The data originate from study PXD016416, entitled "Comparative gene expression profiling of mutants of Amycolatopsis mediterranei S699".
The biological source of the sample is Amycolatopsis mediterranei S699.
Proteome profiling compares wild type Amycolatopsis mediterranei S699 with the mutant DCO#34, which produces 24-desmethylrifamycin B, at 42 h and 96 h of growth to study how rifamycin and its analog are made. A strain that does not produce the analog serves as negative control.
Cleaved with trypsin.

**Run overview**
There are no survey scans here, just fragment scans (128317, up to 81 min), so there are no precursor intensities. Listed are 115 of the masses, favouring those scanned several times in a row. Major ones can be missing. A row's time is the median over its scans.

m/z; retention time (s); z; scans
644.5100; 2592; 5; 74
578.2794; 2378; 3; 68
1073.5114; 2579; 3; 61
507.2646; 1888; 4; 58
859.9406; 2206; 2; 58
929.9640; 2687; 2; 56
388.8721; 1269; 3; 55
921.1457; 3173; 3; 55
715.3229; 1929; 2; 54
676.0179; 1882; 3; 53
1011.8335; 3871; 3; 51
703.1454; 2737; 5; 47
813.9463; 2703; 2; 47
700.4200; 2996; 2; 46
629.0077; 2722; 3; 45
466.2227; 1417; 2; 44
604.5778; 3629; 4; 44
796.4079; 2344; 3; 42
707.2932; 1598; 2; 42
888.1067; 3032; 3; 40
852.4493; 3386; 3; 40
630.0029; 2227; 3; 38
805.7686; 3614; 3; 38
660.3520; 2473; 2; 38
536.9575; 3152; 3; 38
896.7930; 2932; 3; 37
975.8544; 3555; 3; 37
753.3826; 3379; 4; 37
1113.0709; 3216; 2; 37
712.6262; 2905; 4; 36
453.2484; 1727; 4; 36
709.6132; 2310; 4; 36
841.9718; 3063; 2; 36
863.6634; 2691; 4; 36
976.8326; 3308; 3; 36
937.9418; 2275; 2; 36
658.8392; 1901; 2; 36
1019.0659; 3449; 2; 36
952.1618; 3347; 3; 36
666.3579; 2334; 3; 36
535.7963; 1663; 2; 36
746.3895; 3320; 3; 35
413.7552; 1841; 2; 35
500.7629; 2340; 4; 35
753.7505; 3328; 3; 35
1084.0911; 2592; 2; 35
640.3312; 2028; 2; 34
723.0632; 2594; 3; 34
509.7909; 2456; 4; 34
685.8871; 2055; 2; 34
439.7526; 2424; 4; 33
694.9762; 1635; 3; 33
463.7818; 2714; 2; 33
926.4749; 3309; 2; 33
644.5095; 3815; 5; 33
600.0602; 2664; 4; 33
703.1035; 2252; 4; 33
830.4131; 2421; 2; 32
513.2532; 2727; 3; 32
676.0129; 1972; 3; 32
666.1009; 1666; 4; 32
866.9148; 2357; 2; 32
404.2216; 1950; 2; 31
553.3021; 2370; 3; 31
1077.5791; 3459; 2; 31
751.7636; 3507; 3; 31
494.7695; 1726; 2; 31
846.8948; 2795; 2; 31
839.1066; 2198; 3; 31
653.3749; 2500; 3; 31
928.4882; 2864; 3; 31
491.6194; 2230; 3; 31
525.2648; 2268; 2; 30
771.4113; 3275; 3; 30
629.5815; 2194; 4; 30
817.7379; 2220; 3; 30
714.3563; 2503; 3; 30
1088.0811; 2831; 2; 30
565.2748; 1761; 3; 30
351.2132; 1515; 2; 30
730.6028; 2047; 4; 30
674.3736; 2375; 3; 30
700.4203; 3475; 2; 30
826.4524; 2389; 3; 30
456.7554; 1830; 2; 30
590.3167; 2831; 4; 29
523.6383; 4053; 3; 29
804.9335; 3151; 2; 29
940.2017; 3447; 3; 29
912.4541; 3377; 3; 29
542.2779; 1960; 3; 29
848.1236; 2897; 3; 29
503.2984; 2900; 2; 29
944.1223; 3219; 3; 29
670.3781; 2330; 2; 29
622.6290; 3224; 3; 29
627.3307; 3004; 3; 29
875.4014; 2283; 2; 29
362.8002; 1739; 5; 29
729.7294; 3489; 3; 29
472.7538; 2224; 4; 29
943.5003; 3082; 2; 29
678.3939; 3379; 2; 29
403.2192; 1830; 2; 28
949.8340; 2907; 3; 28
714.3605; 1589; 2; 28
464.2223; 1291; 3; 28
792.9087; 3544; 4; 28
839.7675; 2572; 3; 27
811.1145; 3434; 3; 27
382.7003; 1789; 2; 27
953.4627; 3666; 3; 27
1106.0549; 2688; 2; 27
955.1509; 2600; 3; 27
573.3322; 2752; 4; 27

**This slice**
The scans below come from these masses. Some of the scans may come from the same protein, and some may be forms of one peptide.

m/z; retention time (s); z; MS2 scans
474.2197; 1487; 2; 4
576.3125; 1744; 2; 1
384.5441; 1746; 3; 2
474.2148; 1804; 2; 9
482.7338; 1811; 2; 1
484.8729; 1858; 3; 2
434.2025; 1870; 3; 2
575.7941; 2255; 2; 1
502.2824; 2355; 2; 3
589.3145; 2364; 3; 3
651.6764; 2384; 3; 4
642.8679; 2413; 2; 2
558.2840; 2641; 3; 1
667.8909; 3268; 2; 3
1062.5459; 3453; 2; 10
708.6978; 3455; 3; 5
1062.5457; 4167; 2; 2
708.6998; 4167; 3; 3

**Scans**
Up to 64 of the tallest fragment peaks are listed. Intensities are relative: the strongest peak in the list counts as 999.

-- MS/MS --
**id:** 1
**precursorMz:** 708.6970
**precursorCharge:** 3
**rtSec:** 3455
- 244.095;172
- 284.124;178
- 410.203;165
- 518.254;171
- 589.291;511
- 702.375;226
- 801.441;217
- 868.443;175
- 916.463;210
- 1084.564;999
First choice: ENLAAADLELPADVLADLDR, 90%
Source protein: Oxidoreductase (RAM_41750, A0A9R0P5V8)
Interpreted peaks:
244.095,b2
284.124,int PAD
410.203,b4-H2O
518.254,y4
589.291,y5
702.375,y6
801.441,y7
916.463,y8
1084.564,y10

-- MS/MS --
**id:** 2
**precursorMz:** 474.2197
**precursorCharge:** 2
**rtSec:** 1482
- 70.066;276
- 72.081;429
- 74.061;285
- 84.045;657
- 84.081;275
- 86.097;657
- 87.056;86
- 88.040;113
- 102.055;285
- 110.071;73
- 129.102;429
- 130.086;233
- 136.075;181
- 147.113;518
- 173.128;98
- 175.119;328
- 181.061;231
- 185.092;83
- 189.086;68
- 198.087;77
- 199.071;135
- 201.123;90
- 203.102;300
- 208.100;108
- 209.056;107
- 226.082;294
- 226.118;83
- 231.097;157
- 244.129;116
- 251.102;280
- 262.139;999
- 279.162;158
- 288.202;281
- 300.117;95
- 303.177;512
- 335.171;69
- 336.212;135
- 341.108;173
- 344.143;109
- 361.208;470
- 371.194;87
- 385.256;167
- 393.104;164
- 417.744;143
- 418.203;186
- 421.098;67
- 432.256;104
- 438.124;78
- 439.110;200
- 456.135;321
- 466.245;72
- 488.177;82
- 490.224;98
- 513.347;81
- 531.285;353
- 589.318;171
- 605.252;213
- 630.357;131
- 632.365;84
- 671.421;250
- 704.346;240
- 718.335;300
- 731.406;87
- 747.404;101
First choice: ENDDLVDK, 99%
Source protein: Oxidoreductase (RAM_41750, A0A9R0P5V8)
Interpreted peaks:
72.081,immonium V
84.045,immonium E-H2O
84.081,immonium K-NH3
86.097,immonium L/I
87.056,immonium N
88.040,immonium D
102.055,a1
129.102,y1-H2O
130.086,y1-NH3
147.113,y1
226.082,b2-H2O
244.129,y2-H2O
262.139,y2
341.108,b3-H2O
344.143,int DDL
361.208,y3
456.135,b4-H2O
589.318,y5
704.346,y6

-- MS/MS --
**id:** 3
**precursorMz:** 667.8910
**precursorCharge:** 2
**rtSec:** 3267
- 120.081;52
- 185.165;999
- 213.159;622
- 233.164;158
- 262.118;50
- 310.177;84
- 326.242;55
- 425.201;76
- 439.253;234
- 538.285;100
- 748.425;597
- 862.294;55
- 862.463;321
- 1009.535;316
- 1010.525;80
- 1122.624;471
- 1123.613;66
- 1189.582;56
First choice: LVLFNPLLDYK, 99%
Source protein: Alpha/beta hydrolase (RAM_10860, A0A9R0NU45)
Interpreted peaks:
120.081,immonium F
185.165,a2
213.159,b2
262.118,int FN
310.177,y2
326.242,b3
425.201,y3
439.253,int PLLD
538.285,y4
748.425,y6
862.463,y7
1009.535,y8
1122.624,y9

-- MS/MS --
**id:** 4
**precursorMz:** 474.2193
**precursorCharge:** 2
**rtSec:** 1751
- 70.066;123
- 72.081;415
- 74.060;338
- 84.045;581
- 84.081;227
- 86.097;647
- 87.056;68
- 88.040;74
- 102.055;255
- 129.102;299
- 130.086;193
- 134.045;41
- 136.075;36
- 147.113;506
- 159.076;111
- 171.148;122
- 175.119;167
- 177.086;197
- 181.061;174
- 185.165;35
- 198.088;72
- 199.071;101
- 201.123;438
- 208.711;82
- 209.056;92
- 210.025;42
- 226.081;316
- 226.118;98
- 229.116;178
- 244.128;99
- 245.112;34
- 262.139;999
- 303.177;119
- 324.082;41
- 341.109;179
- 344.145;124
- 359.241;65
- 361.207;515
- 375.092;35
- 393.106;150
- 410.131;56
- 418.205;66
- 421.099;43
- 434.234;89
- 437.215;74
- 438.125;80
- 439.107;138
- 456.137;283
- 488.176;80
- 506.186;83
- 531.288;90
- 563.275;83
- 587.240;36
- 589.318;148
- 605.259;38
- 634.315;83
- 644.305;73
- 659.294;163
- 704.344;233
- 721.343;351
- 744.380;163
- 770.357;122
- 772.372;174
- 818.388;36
Same precursor as scan 2, but 4 min later. Recurring here: that scan's y1, y2, y3, y5 and y6.
First choice: ENDDLVDK, 99%
Source protein: Oxidoreductase (RAM_41750, A0A9R0P5V8)
Interpreted peaks:
72.081,immonium V
84.045,immonium E-H2O
84.081,immonium K-NH3
86.097,immonium L/I
87.056,immonium N
88.040,immonium D
102.055,a1
129.102,y1-H2O
130.086,y1-NH3
147.113,y1
201.123,int DL-CO
226.081,b2-H2O
229.116,int DL
244.128,y2-H2O
245.112,y2-NH3
262.139,y2
341.109,b3-H2O
344.145,int DDL
361.207,y3
456.137,b4-H2O
589.318,y5
704.344,y6
818.388,y7

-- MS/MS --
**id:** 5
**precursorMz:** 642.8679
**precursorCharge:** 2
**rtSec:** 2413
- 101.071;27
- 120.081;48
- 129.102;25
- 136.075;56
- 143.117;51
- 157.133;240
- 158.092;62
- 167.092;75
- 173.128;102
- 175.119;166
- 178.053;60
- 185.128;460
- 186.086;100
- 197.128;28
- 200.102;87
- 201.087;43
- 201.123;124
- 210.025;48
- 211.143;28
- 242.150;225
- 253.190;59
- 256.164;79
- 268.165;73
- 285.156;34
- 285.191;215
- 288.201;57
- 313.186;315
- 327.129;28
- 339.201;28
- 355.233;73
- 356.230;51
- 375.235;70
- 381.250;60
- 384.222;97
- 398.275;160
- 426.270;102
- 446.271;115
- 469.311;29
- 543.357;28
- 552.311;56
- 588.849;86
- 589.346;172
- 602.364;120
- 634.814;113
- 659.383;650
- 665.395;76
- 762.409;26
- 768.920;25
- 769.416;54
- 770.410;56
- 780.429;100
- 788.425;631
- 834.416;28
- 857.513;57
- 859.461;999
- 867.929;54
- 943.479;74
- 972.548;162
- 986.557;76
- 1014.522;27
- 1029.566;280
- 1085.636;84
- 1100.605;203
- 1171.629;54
First choice: LAAGLAEGGVASLR, 99%
Source protein: Alpha/beta hydrolase (RAM_10860, A0A9R0NU45)
Interpreted peaks:
157.133,a2
158.092,y1-NH3
173.128,int SL-CO
175.119,y1
185.128,b2
200.102,int AAG
201.087,int AE
201.123,int SL
242.150,int AGL
256.164,b3
285.156,int GGVA
285.191,a4
288.201,y2
313.186,b4
375.235,y3
398.275,a5
426.270,b5
446.271,y4
602.364,y6
659.383,y7
770.410,y8-H2O
788.425,y8
859.461,y9
972.548,y10
1029.566,y11
1100.605,y12

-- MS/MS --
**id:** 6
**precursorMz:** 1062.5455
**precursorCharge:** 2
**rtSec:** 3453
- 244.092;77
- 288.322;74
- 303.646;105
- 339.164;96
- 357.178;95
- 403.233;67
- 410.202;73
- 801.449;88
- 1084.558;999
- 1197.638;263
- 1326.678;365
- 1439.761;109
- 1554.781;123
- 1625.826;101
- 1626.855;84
The same neutral mass as scan 1, in a different charge state and at about the same time. Shared peaks include scan 1's b2, y7 and y10.
First choice: ENLAAADLELPADVLADLDR, 99%
Source protein: Oxidoreductase (RAM_41750, A0A9R0P5V8)
Interpreted peaks:
244.092,b2
339.164,b3-H2O
357.178,b3
403.233,y3
410.202,b4-H2O
801.449,y7
1084.558,y10
1197.638,y11
1326.678,y12
1439.761,y13
1554.781,y14
1625.826,y15

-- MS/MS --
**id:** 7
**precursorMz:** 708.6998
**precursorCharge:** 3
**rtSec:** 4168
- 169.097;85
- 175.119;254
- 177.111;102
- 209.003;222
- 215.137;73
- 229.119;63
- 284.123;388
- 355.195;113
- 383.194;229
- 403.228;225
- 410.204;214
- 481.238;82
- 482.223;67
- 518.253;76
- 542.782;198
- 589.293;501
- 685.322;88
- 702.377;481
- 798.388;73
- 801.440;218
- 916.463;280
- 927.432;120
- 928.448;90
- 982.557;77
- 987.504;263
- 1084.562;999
The same neutral mass as scan 6, at another charge, but 12 min later. Recurring here: scan 6's y3, y7 and y10.
First choice: ENLAAADLELPADVLADLDR, 99%
Source protein: Oxidoreductase (RAM_41750, A0A9R0P5V8)
Interpreted peaks:
169.097,int PA
175.119,y1
284.123,int PAD
403.228,y3
410.204,b4-H2O
481.238,b5-H2O
482.223,b5-NH3
518.253,y4
542.782,y10++
589.293,y5
685.322,b7
702.377,y6
798.388,b8
801.440,y7
916.463,y8
927.432,b9
987.504,y9
1084.562,y10

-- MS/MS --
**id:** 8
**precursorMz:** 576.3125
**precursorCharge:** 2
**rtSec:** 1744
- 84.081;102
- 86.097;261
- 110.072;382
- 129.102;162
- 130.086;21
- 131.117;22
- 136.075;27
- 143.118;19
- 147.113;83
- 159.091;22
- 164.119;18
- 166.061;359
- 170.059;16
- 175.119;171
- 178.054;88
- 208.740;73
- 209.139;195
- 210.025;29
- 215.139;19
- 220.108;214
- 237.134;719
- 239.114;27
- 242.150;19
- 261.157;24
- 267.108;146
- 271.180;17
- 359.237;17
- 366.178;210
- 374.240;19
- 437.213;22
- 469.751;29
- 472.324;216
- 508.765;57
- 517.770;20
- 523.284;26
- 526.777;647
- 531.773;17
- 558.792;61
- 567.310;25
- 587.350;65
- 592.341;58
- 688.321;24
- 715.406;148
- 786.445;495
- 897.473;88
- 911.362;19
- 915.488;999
First choice: VHEAQDLALR, 99%
Source protein: N5-carboxyaminoimidazole ribonucleotide synthase (purK, A0A9R0NRZ5)
Interpreted peaks:
86.097,immonium L/I
110.072,immonium H
175.119,y1
209.139,a2
237.134,b2
239.114,int HE-CO
267.108,int HE
359.237,y3
366.178,b3
437.213,b4
472.324,y4
517.770,y9-H2O++
526.777,y9++
567.310,prec-H2O++
587.350,y5
715.406,y6
786.445,y7
897.473,y8-H2O
915.488,y8

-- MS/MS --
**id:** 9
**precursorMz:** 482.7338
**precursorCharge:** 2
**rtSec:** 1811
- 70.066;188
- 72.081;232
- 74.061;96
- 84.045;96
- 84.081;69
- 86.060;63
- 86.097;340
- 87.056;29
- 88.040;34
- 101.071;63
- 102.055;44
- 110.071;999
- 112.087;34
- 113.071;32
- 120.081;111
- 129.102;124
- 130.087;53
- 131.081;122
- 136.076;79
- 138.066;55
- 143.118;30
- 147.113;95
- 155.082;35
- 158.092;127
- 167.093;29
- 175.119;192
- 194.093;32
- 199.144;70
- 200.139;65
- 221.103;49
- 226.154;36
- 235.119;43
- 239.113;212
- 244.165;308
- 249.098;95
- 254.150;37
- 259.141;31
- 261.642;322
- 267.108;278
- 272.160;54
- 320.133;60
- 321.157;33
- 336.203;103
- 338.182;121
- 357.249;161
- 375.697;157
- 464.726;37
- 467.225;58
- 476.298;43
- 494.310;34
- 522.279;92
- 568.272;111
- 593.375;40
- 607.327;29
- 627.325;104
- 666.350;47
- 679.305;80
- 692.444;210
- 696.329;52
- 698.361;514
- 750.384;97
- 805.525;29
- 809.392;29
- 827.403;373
First choice: HEAGFFTR, 99%
Source protein: Alpha/beta hydrolase (RAM_10860, A0A9R0NU45)
Interpreted peaks:
74.061,immonium T
84.045,immonium E-H2O
102.055,immonium E
110.071,immonium H
112.087,immonium R-NH3
120.081,immonium F
158.092,y1-NH3
175.119,y1
239.113,a2
249.098,b2-H2O
259.141,y2-NH3
267.108,b2
320.133,b3-H2O
627.325,y5
698.361,y6
809.392,y7-H2O
827.403,y7

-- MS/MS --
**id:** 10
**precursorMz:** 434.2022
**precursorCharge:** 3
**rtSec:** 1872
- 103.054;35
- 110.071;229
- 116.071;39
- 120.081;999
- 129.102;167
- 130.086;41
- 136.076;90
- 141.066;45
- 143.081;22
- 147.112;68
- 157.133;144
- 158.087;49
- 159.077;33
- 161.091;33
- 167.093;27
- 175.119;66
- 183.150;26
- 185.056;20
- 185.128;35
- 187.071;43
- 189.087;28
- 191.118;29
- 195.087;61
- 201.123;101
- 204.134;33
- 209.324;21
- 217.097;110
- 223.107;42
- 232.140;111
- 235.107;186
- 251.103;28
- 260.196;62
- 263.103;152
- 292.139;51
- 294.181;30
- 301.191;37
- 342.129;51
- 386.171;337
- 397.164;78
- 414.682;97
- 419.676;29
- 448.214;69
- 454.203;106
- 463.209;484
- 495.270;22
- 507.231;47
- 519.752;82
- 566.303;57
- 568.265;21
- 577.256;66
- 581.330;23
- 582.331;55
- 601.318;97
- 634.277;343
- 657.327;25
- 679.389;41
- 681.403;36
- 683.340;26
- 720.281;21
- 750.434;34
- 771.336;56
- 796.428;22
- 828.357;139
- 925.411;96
First choice: FDLPGHGESEGR, 99%
Source protein: Alpha/beta hydrolase (RAM_10860, A0A9R0NU45)
Interpreted peaks:
110.071,immonium H
120.081,immonium F
159.077,int GE-CO
167.093,int GH-CO
175.119,y1
187.071,int GE
195.087,int GH
232.140,y2
235.107,a2
263.103,b2
292.139,int PGH
386.171,y7++
414.682,y8++
448.214,y4
454.203,y9-H2O++
463.209,y9++
519.752,y10++
577.256,y5
634.277,y6
771.336,y7
828.357,y8
925.411,y9

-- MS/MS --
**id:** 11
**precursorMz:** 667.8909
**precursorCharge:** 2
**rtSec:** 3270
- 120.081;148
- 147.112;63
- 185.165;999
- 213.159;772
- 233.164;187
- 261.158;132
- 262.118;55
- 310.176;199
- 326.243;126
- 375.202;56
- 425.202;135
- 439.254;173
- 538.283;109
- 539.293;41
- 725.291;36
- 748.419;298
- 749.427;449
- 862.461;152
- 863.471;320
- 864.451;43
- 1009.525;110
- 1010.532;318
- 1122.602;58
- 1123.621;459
The same precursor as scan 3 and at about the same time. Recurring here: that scan's b3, y2, y3, y4, y6, y7, y8 and y9.
First choice: LVLFNPLLDYK, 99%
Source protein: Alpha/beta hydrolase (RAM_10860, A0A9R0NU45)
Interpreted peaks:
120.081,immonium F
147.112,y1
185.165,a2
213.159,b2
233.164,int LF-CO
261.158,int LF
262.118,int FN
310.176,y2
326.243,b3
375.202,int LFN
425.202,y3
439.254,int PLLD
538.283,y4
748.419,y6
862.461,y7
1009.525,y8
1122.602,y9

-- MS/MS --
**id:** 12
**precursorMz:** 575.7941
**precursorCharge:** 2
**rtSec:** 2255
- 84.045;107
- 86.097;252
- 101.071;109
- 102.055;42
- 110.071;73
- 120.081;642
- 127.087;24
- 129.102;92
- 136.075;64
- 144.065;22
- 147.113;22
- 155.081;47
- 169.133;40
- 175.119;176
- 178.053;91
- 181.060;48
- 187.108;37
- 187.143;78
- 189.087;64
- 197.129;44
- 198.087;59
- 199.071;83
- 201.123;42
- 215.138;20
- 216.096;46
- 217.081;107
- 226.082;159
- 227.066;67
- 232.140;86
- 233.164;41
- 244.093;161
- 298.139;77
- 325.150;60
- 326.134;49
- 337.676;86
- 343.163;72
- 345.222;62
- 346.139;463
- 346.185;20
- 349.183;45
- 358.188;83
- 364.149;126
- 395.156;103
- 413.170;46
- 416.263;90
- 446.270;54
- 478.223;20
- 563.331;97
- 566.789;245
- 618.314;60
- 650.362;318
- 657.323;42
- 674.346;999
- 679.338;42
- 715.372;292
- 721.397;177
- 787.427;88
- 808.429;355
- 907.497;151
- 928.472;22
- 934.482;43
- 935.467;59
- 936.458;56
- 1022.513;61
First choice: DTFIPVESSR, 90%
Source protein: Alpha/beta hydrolase (RAM_10860, A0A9R0NU45)
Interpreted peaks:
84.045,immonium E-H2O
86.097,immonium L/I
102.055,immonium E
120.081,immonium F
169.133,int PV-CO
175.119,y1
189.087,a2
197.129,int PV
199.071,b2-H2O
217.081,b2
337.676,y6++
346.139,b3-H2O
349.183,y3
364.149,b3
478.223,y4
566.789,prec-H2O++
657.323,y6-NH3
674.346,y6
787.427,y7

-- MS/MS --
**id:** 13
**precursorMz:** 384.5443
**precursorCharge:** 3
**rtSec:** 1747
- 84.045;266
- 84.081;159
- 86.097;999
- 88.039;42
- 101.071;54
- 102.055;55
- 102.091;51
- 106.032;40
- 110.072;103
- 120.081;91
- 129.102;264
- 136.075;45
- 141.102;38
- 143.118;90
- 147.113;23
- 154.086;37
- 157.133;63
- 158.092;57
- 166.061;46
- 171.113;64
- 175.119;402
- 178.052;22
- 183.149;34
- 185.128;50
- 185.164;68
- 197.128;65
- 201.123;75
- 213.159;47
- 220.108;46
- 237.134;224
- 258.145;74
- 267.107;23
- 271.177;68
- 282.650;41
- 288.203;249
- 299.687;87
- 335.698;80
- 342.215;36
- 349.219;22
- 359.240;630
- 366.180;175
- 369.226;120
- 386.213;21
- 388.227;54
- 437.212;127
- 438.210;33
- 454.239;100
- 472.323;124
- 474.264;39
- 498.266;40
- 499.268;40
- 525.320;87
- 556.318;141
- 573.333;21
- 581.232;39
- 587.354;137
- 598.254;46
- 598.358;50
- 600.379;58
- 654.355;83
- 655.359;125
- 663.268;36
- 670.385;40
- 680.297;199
Same neutral mass as scan 8, in a different charge state and at about the same time. The peaks in common include that scan's b2, b3, b4, y1, y3, y4 and y5.
First choice: VHEAQDLALR, 99%
Source protein: N5-carboxyaminoimidazole ribonucleotide synthase (purK, A0A9R0NRZ5)
Interpreted peaks:
84.045,immonium E-H2O
86.097,immonium L/I
88.039,immonium D
101.071,immonium Q
102.055,immonium E
110.072,immonium H
157.133,int LA-CO
158.092,y1-NH3
175.119,y1
185.128,int LA
237.134,b2
267.107,int HE
271.177,y2-NH3
288.203,y2
342.215,y3-NH3
359.240,y3
366.180,b3
437.212,b4
472.323,y4
587.354,y5
663.268,b6-NH3
680.297,b6

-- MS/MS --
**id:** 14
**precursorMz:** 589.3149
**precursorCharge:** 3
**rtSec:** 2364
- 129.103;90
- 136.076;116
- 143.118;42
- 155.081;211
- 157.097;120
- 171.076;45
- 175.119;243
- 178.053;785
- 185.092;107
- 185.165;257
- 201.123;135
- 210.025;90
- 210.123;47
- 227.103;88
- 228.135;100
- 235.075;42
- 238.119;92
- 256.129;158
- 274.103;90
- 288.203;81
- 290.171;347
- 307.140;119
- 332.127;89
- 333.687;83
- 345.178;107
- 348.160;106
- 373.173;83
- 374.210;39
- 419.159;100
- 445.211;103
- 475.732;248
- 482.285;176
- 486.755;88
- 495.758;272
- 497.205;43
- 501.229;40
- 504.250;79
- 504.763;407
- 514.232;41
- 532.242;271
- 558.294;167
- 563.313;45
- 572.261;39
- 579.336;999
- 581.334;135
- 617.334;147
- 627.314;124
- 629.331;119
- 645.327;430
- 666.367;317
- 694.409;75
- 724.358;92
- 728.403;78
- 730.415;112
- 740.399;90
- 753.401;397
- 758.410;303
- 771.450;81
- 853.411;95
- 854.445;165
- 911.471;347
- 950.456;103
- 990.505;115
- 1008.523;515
First choice: SPSM[Oxidation]LLIPGTSSPGHLR, 99%
Source protein: Oxidoreductase (RAM_41750, A0A9R0P5V8)
Interpreted peaks:
155.081,int PG
157.097,a2
175.119,y1
185.092,b2
235.075,int SM[Oxidation]
238.119,int PGT-H2O
256.129,int PGT
288.203,y2
290.171,y5++
332.127,int PSM[Oxidation]
333.687,y6++
348.160,int SM[Oxidation]L
373.173,int TSSP
374.210,int M[Oxidation]LL
419.159,b4
445.211,int PSM[Oxidation]L
482.285,y4
495.758,y10-H2O++
504.250,a5
504.763,y10++
514.232,b5-H2O
532.242,b5
558.294,int PSM[Oxidation]LL
579.336,y5
617.334,a6
627.314,b6-H2O
645.327,b6
666.367,y6
694.409,b7-CH4SO
730.415,a7
740.399,b7-H2O
753.401,y7
758.410,b7
854.445,y8
911.471,y9
990.505,y10-H2O
1008.523,y10

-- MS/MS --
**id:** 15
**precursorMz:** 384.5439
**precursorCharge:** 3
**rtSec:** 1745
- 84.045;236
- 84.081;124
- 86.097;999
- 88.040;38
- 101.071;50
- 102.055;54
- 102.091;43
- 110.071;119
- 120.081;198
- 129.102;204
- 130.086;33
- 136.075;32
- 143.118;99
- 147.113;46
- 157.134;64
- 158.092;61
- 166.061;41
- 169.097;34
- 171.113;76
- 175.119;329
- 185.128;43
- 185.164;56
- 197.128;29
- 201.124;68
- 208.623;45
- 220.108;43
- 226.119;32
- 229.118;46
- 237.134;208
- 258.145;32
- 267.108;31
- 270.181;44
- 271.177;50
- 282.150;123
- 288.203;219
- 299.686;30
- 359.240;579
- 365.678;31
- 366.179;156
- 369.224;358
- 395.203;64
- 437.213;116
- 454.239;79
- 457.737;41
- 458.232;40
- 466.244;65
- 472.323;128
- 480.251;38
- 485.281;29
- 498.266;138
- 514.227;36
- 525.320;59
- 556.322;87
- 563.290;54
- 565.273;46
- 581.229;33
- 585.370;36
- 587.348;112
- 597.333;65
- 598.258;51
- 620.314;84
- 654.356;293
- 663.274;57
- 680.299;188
The same neutral mass as scan 8, at another charge and at about the same time. Shared peaks include scan 8's b2, b3, b4, y1, y3, y4 and y5.
First choice: VHEAQDLALR, 99%
Source protein: N5-carboxyaminoimidazole ribonucleotide synthase (purK, A0A9R0NRZ5)
Interpreted peaks:
84.045,immonium E-H2O
86.097,immonium L/I
88.040,immonium D
101.071,immonium Q
102.055,immonium E
110.071,immonium H
157.134,int LA-CO
158.092,y1-NH3
175.119,y1
185.128,int LA
201.124,int DL-CO
229.118,int DL
237.134,b2
267.108,int HE
271.177,y2-NH3
288.203,y2
359.240,y3
366.179,b3
437.213,b4
472.323,y4
480.251,b9-H2O++
565.273,b5
587.348,y5
663.274,b6-NH3
680.299,b6
Likely co-fragmented peptide: LGVEPPR (2+, m/z 384.22): b2 171.113, b3 270.181, y3 369.224, y4 498.266, y5 597.333, y6 654.356

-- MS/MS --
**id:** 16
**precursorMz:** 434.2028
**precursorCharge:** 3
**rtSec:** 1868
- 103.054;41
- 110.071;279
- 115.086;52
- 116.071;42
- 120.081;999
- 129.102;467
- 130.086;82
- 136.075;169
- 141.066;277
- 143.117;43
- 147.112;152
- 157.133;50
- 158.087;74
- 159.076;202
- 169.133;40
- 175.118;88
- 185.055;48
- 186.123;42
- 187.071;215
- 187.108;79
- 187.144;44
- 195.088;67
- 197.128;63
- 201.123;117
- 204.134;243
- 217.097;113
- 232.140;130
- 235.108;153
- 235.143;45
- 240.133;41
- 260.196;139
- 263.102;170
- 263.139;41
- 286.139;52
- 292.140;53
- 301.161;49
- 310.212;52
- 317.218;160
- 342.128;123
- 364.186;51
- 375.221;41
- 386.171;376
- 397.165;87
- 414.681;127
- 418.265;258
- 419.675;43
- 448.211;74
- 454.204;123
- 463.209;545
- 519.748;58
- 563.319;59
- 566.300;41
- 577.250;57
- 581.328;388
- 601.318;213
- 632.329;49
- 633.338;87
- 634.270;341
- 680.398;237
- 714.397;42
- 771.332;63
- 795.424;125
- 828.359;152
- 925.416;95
The same precursor as scan 10 and at about the same time. Recurring here: scan 10's y6, y7, y7++, y8, y8++, y9, y9++ and y10++.
First choice: FDLPGHGESEGR, 99%
Source protein: Alpha/beta hydrolase (RAM_10860, A0A9R0NU45)
Interpreted peaks:
110.071,immonium H
120.081,immonium F
159.076,int GE-CO
175.118,y1
187.071,int GE
195.088,int GH
232.140,y2
235.108,a2
263.102,b2
292.140,int PGH
386.171,y7++
414.681,y8++
448.211,y4
454.204,y9-H2O++
463.209,y9++
519.748,y10++
577.250,y5
634.270,y6
771.332,y7
828.359,y8
925.416,y9

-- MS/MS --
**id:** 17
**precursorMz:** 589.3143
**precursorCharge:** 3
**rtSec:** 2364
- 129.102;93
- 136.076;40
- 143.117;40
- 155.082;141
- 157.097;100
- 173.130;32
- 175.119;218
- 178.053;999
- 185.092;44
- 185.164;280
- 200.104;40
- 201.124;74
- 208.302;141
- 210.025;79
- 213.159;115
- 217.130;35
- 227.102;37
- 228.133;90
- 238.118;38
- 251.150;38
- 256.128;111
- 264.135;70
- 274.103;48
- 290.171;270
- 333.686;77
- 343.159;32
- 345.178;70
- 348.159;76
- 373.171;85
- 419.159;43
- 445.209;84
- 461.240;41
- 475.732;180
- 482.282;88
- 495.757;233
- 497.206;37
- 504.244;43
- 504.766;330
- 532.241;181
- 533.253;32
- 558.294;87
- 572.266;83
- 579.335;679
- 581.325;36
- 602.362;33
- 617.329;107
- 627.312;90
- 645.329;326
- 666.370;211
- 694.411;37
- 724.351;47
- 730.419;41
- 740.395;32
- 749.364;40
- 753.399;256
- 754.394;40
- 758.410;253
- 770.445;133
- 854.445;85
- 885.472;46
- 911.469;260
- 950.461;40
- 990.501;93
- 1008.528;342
Same precursor as scan 14 and at about the same time. Recurring here: scan 14's y5++, y6, y6++, y7, y8, y9, y10 and y10++.
First choice: SPSM[Oxidation]LLIPGTSSPGHLR, 99%
Source protein: Oxidoreductase (RAM_41750, A0A9R0P5V8)
Interpreted peaks:
155.082,int PG
157.097,a2
175.119,y1
185.092,b2
238.118,int PGT-H2O
251.150,int HL
256.128,int PGT
290.171,y5++
333.686,y6++
343.159,int PGTS
348.159,int SM[Oxidation]L
373.171,int TSSP
419.159,b4
445.209,int PSM[Oxidation]L
461.240,int SM[Oxidation]LL
482.282,y4
495.757,y10-H2O++
504.244,a5
504.766,y10++
532.241,b5
558.294,int PSM[Oxidation]LL
579.335,y5
581.325,b6-CH4SO
617.329,a6
627.312,b6-H2O
645.329,b6
666.370,y6
694.411,b7-CH4SO
730.419,a7
740.395,b7-H2O
753.399,y7
758.410,b7
854.445,y8
911.469,y9
990.501,y10-H2O
1008.528,y10

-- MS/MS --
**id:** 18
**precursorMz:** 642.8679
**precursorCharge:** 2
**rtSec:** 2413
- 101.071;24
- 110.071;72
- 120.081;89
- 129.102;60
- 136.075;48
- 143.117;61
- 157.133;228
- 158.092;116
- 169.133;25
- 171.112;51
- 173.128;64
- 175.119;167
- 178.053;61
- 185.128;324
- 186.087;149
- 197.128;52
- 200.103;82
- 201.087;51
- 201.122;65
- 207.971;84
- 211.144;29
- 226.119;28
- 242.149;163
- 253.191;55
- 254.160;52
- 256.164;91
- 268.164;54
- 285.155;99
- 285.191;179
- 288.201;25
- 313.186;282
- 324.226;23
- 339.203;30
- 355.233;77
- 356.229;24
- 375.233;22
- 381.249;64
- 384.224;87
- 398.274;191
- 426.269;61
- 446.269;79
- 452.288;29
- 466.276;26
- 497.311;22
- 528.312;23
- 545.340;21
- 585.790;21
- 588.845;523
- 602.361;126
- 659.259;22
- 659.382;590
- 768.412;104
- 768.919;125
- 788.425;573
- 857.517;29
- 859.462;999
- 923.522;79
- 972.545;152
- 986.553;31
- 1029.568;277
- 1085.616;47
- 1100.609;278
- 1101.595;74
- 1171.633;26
Same precursor as scan 5 and at about the same time. Recurring here: that scan's y4, y6, y7, y8, y9, y10, y11 and y12.
First choice: LAAGLAEGGVASLR, 99%
Source protein: Alpha/beta hydrolase (RAM_10860, A0A9R0NU45)
Interpreted peaks:
143.117,int GL-CO
157.133,a2
158.092,y1-NH3
171.112,int GL
173.128,int SL-CO
175.119,y1
185.128,b2
200.103,int AAG
201.087,int AE
201.122,int SL
242.149,int AGL
256.164,b3
285.155,int GGVA
285.191,a4
288.201,y2
313.186,b4
375.233,y3
398.274,a5
426.269,b5
446.269,y4
497.311,b6
528.312,y5-NH3
545.340,y5
602.361,y6
659.382,y7
788.425,y8
859.462,y9
972.545,y10
1029.568,y11
1100.609,y12
1171.633,y13

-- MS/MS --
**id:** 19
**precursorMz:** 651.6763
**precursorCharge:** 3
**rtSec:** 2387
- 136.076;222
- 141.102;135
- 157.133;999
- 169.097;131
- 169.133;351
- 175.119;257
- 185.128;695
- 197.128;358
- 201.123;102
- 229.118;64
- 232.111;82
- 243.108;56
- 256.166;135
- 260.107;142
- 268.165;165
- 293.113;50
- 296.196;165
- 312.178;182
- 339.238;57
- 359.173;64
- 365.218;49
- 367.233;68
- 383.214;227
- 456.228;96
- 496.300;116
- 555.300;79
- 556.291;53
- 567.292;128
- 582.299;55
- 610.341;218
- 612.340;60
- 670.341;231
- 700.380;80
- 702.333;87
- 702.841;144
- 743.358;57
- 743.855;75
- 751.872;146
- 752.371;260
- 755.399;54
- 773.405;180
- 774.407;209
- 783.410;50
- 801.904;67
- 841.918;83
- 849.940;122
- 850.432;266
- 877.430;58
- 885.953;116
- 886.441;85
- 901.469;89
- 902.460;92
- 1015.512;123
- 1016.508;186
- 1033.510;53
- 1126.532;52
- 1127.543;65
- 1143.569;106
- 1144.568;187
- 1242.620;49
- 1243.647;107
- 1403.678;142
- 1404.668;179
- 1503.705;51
First choice: AIAPVVC[Carbamidomethyl]VQNQYNLAHR, 99%
Source protein: Oxidoreductase (RAM_41750, A0A9R0P5V8)
Interpreted peaks:
136.076,immonium Y
157.133,a2
175.119,y1
185.128,b2
256.166,b3
268.165,int APV
296.196,int PVV
312.178,y2
359.173,int VVC[Carbamidomethyl]
367.233,int APVV
383.214,y3
456.228,int PVVC[Carbamidomethyl]
496.300,y4
555.300,int PVVC[Carbamidomethyl]V
610.341,y5
773.405,y6
901.469,y7
1015.512,y8
1126.532,y9-NH3
1127.543,y9-NH3 M+1
1143.569,y9

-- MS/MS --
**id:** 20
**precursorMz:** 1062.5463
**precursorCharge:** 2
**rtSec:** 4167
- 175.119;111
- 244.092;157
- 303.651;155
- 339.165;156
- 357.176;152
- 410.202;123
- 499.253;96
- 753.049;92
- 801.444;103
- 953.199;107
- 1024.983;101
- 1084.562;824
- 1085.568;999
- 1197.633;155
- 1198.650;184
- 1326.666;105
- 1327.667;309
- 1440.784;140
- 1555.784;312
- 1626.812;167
The same neutral mass as scan 7, at another charge and at about the same time. The peaks in common include that scan's y1, y7 and y10.
First choice: ENLAAADLELPADVLADLDR, 90%
Source protein: Oxidoreductase (RAM_41750, A0A9R0P5V8)
Interpreted peaks:
175.119,y1
244.092,b2
339.165,b3-H2O
357.176,b3
410.202,b4-H2O
499.253,b5
801.444,y7
1084.562,y10
1085.568,y10 M+1
1197.633,y11

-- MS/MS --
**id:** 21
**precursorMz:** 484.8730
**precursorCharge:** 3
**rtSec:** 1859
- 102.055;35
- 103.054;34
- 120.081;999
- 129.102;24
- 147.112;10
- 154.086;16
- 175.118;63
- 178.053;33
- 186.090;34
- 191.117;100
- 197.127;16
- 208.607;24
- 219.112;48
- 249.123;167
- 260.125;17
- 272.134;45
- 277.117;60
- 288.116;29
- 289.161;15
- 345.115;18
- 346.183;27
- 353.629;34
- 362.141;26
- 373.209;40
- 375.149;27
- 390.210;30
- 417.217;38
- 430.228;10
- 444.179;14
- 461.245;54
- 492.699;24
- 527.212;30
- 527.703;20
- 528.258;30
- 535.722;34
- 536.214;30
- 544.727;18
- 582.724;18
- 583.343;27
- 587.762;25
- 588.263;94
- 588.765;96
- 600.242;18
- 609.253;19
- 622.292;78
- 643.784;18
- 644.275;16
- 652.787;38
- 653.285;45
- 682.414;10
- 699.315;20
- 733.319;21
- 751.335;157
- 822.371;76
First choice: no reliable match

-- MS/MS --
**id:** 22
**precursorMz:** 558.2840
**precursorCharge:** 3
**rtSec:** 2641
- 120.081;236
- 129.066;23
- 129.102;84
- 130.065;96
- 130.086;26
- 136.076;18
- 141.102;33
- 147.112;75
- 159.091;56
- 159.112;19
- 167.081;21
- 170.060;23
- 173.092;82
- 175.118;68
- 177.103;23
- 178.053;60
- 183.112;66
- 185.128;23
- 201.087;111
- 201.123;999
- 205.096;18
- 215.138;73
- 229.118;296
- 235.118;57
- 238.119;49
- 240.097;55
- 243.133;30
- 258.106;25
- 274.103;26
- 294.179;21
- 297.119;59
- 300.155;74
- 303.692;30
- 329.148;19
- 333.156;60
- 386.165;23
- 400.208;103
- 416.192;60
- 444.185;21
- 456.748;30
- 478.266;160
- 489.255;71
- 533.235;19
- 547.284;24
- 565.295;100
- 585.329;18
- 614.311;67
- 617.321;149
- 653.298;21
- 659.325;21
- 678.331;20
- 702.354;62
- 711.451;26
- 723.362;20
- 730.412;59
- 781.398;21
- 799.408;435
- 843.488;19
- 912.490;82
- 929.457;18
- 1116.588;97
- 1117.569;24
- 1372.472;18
First choice: DLAEQGFLPHSPSFK, 99%
Source protein: Alpha/beta hydrolase (RAM_10860, A0A9R0NU45)
Interpreted peaks:
120.081,immonium F
129.102,y1-H2O
130.086,y1-NH3
147.112,y1
173.092,int AE-CO
177.103,int GF-CO
185.128,int LA
201.087,int AE
201.123,a2
205.096,int GF
229.118,b2
235.118,int PH
240.097,int EQ-H2O
258.106,int EQ
294.179,y2
300.155,b3
333.156,int QGF
386.165,int AEQG
400.208,y7++
456.748,y8++
478.266,y4
547.284,y5-H2O
565.295,y5
614.311,y11-NH3++
653.298,int PHSPSF
678.331,y12-H2O++
702.354,y6
781.398,y7-H2O
799.408,y7
912.490,y8
1116.588,y10
Likely co-fragmented peptide: SGELLAELER (2+, m/z 558.80): y1 175.118, b3 274.103, y5 617.321, y6 730.412, y7 843.488

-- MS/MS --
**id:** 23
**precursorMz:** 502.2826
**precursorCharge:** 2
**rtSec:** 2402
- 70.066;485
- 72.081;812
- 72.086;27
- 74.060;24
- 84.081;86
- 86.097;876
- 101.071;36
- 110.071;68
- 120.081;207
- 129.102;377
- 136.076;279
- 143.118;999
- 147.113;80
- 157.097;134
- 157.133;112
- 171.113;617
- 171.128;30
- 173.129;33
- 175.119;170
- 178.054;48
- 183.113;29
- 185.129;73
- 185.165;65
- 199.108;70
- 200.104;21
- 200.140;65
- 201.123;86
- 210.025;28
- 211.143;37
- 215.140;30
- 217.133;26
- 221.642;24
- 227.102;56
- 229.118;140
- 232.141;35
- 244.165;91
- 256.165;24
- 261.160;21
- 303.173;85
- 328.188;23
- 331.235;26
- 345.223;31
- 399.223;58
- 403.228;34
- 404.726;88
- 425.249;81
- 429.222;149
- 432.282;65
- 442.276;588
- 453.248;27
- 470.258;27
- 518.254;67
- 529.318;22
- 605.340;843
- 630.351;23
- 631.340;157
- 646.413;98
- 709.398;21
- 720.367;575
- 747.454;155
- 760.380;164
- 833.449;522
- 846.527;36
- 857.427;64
First choice: AVLDYPLGR, 99%
Source protein: N5-carboxyaminoimidazole ribonucleotide synthase (purK, A0A9R0NRZ5)
Interpreted peaks:
70.066,immonium P
72.081,immonium V
86.097,immonium L/I
136.076,immonium Y
143.118,a2
171.113,b2
175.119,y1
201.123,int LD-CO
211.143,int PL
221.642,y4++
229.118,int LD
232.141,y2
303.173,y5++
328.188,int VLD
345.223,y3
399.223,b4
425.249,y4-NH3
442.276,y4
605.340,y5
720.367,y6
833.449,y7
Likely co-fragmented peptide: GVVTTITALK (2+, m/z 501.81): y1 147.113, b2 157.097, b3 256.165, y3 331.235, y4 432.282, y6 646.413, y7 747.454, y8 846.527

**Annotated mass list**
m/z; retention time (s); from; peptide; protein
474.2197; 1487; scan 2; ENDDLVDK; Oxidoreductase (A0A9R0P5V8)
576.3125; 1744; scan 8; VHEAQDLALR; purK
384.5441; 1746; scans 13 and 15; VHEAQDLALR; purK
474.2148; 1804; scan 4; ENDDLVDK; Oxidoreductase (A0A9R0P5V8)
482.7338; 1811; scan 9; HEAGFFTR; Alpha/beta hydrolase (A0A9R0NU45)
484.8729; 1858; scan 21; unknown; -
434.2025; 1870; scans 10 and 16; FDLPGHGESEGR; Alpha/beta hydrolase (A0A9R0NU45)
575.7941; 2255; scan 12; DTFIPVESSR; Alpha/beta hydrolase (A0A9R0NU45)
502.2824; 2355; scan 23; AVLDYPLGR; purK
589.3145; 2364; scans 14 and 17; SPSM[Oxidation]LLIPGTSSPGHLR; Oxidoreductase (A0A9R0P5V8)
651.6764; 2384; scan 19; AIAPVVC[Carbamidomethyl]VQNQYNLAHR; Oxidoreductase (A0A9R0P5V8)
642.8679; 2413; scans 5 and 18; LAAGLAEGGVASLR; Alpha/beta hydrolase (A0A9R0NU45)
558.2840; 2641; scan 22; DLAEQGFLPHSPSFK; Alpha/beta hydrolase (A0A9R0NU45)
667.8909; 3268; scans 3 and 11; LVLFNPLLDYK; Alpha/beta hydrolase (A0A9R0NU45)
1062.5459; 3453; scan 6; ENLAAADLELPADVLADLDR; Oxidoreductase (A0A9R0P5V8)
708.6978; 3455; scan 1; ENLAAADLELPADVLADLDR; Oxidoreductase (A0A9R0P5V8)
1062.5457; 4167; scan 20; ENLAAADLELPADVLADLDR; Oxidoreductase (A0A9R0P5V8)
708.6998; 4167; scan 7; ENLAAADLELPADVLADLDR; Oxidoreductase (A0A9R0P5V8)

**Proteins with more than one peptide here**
- Scans 1, 2, 4, 6, 7, 14, 17, 19 and 20: 4 peptides of Oxidoreductase (RAM_41750, A0A9R0P5V8). These scans cover residues 177-201 and 249-285 of its 289 residues.
- Scans 3, 5, 9, 10, 11, 12, 16, 18 and 22: 6 peptides of Alpha/beta hydrolase (RAM_10860, A0A9R0NU45). These scans cover residues 44-77, 132-142, 164-178 and 211-220 of its 274 residues.
- Scans 8, 13, 15 and 23: 2 peptides of N5-carboxyaminoimidazole ribonucleotide synthase (purK, A0A9R0NRZ5). These scans cover residues 235-244 and 297-305 of its 394 residues.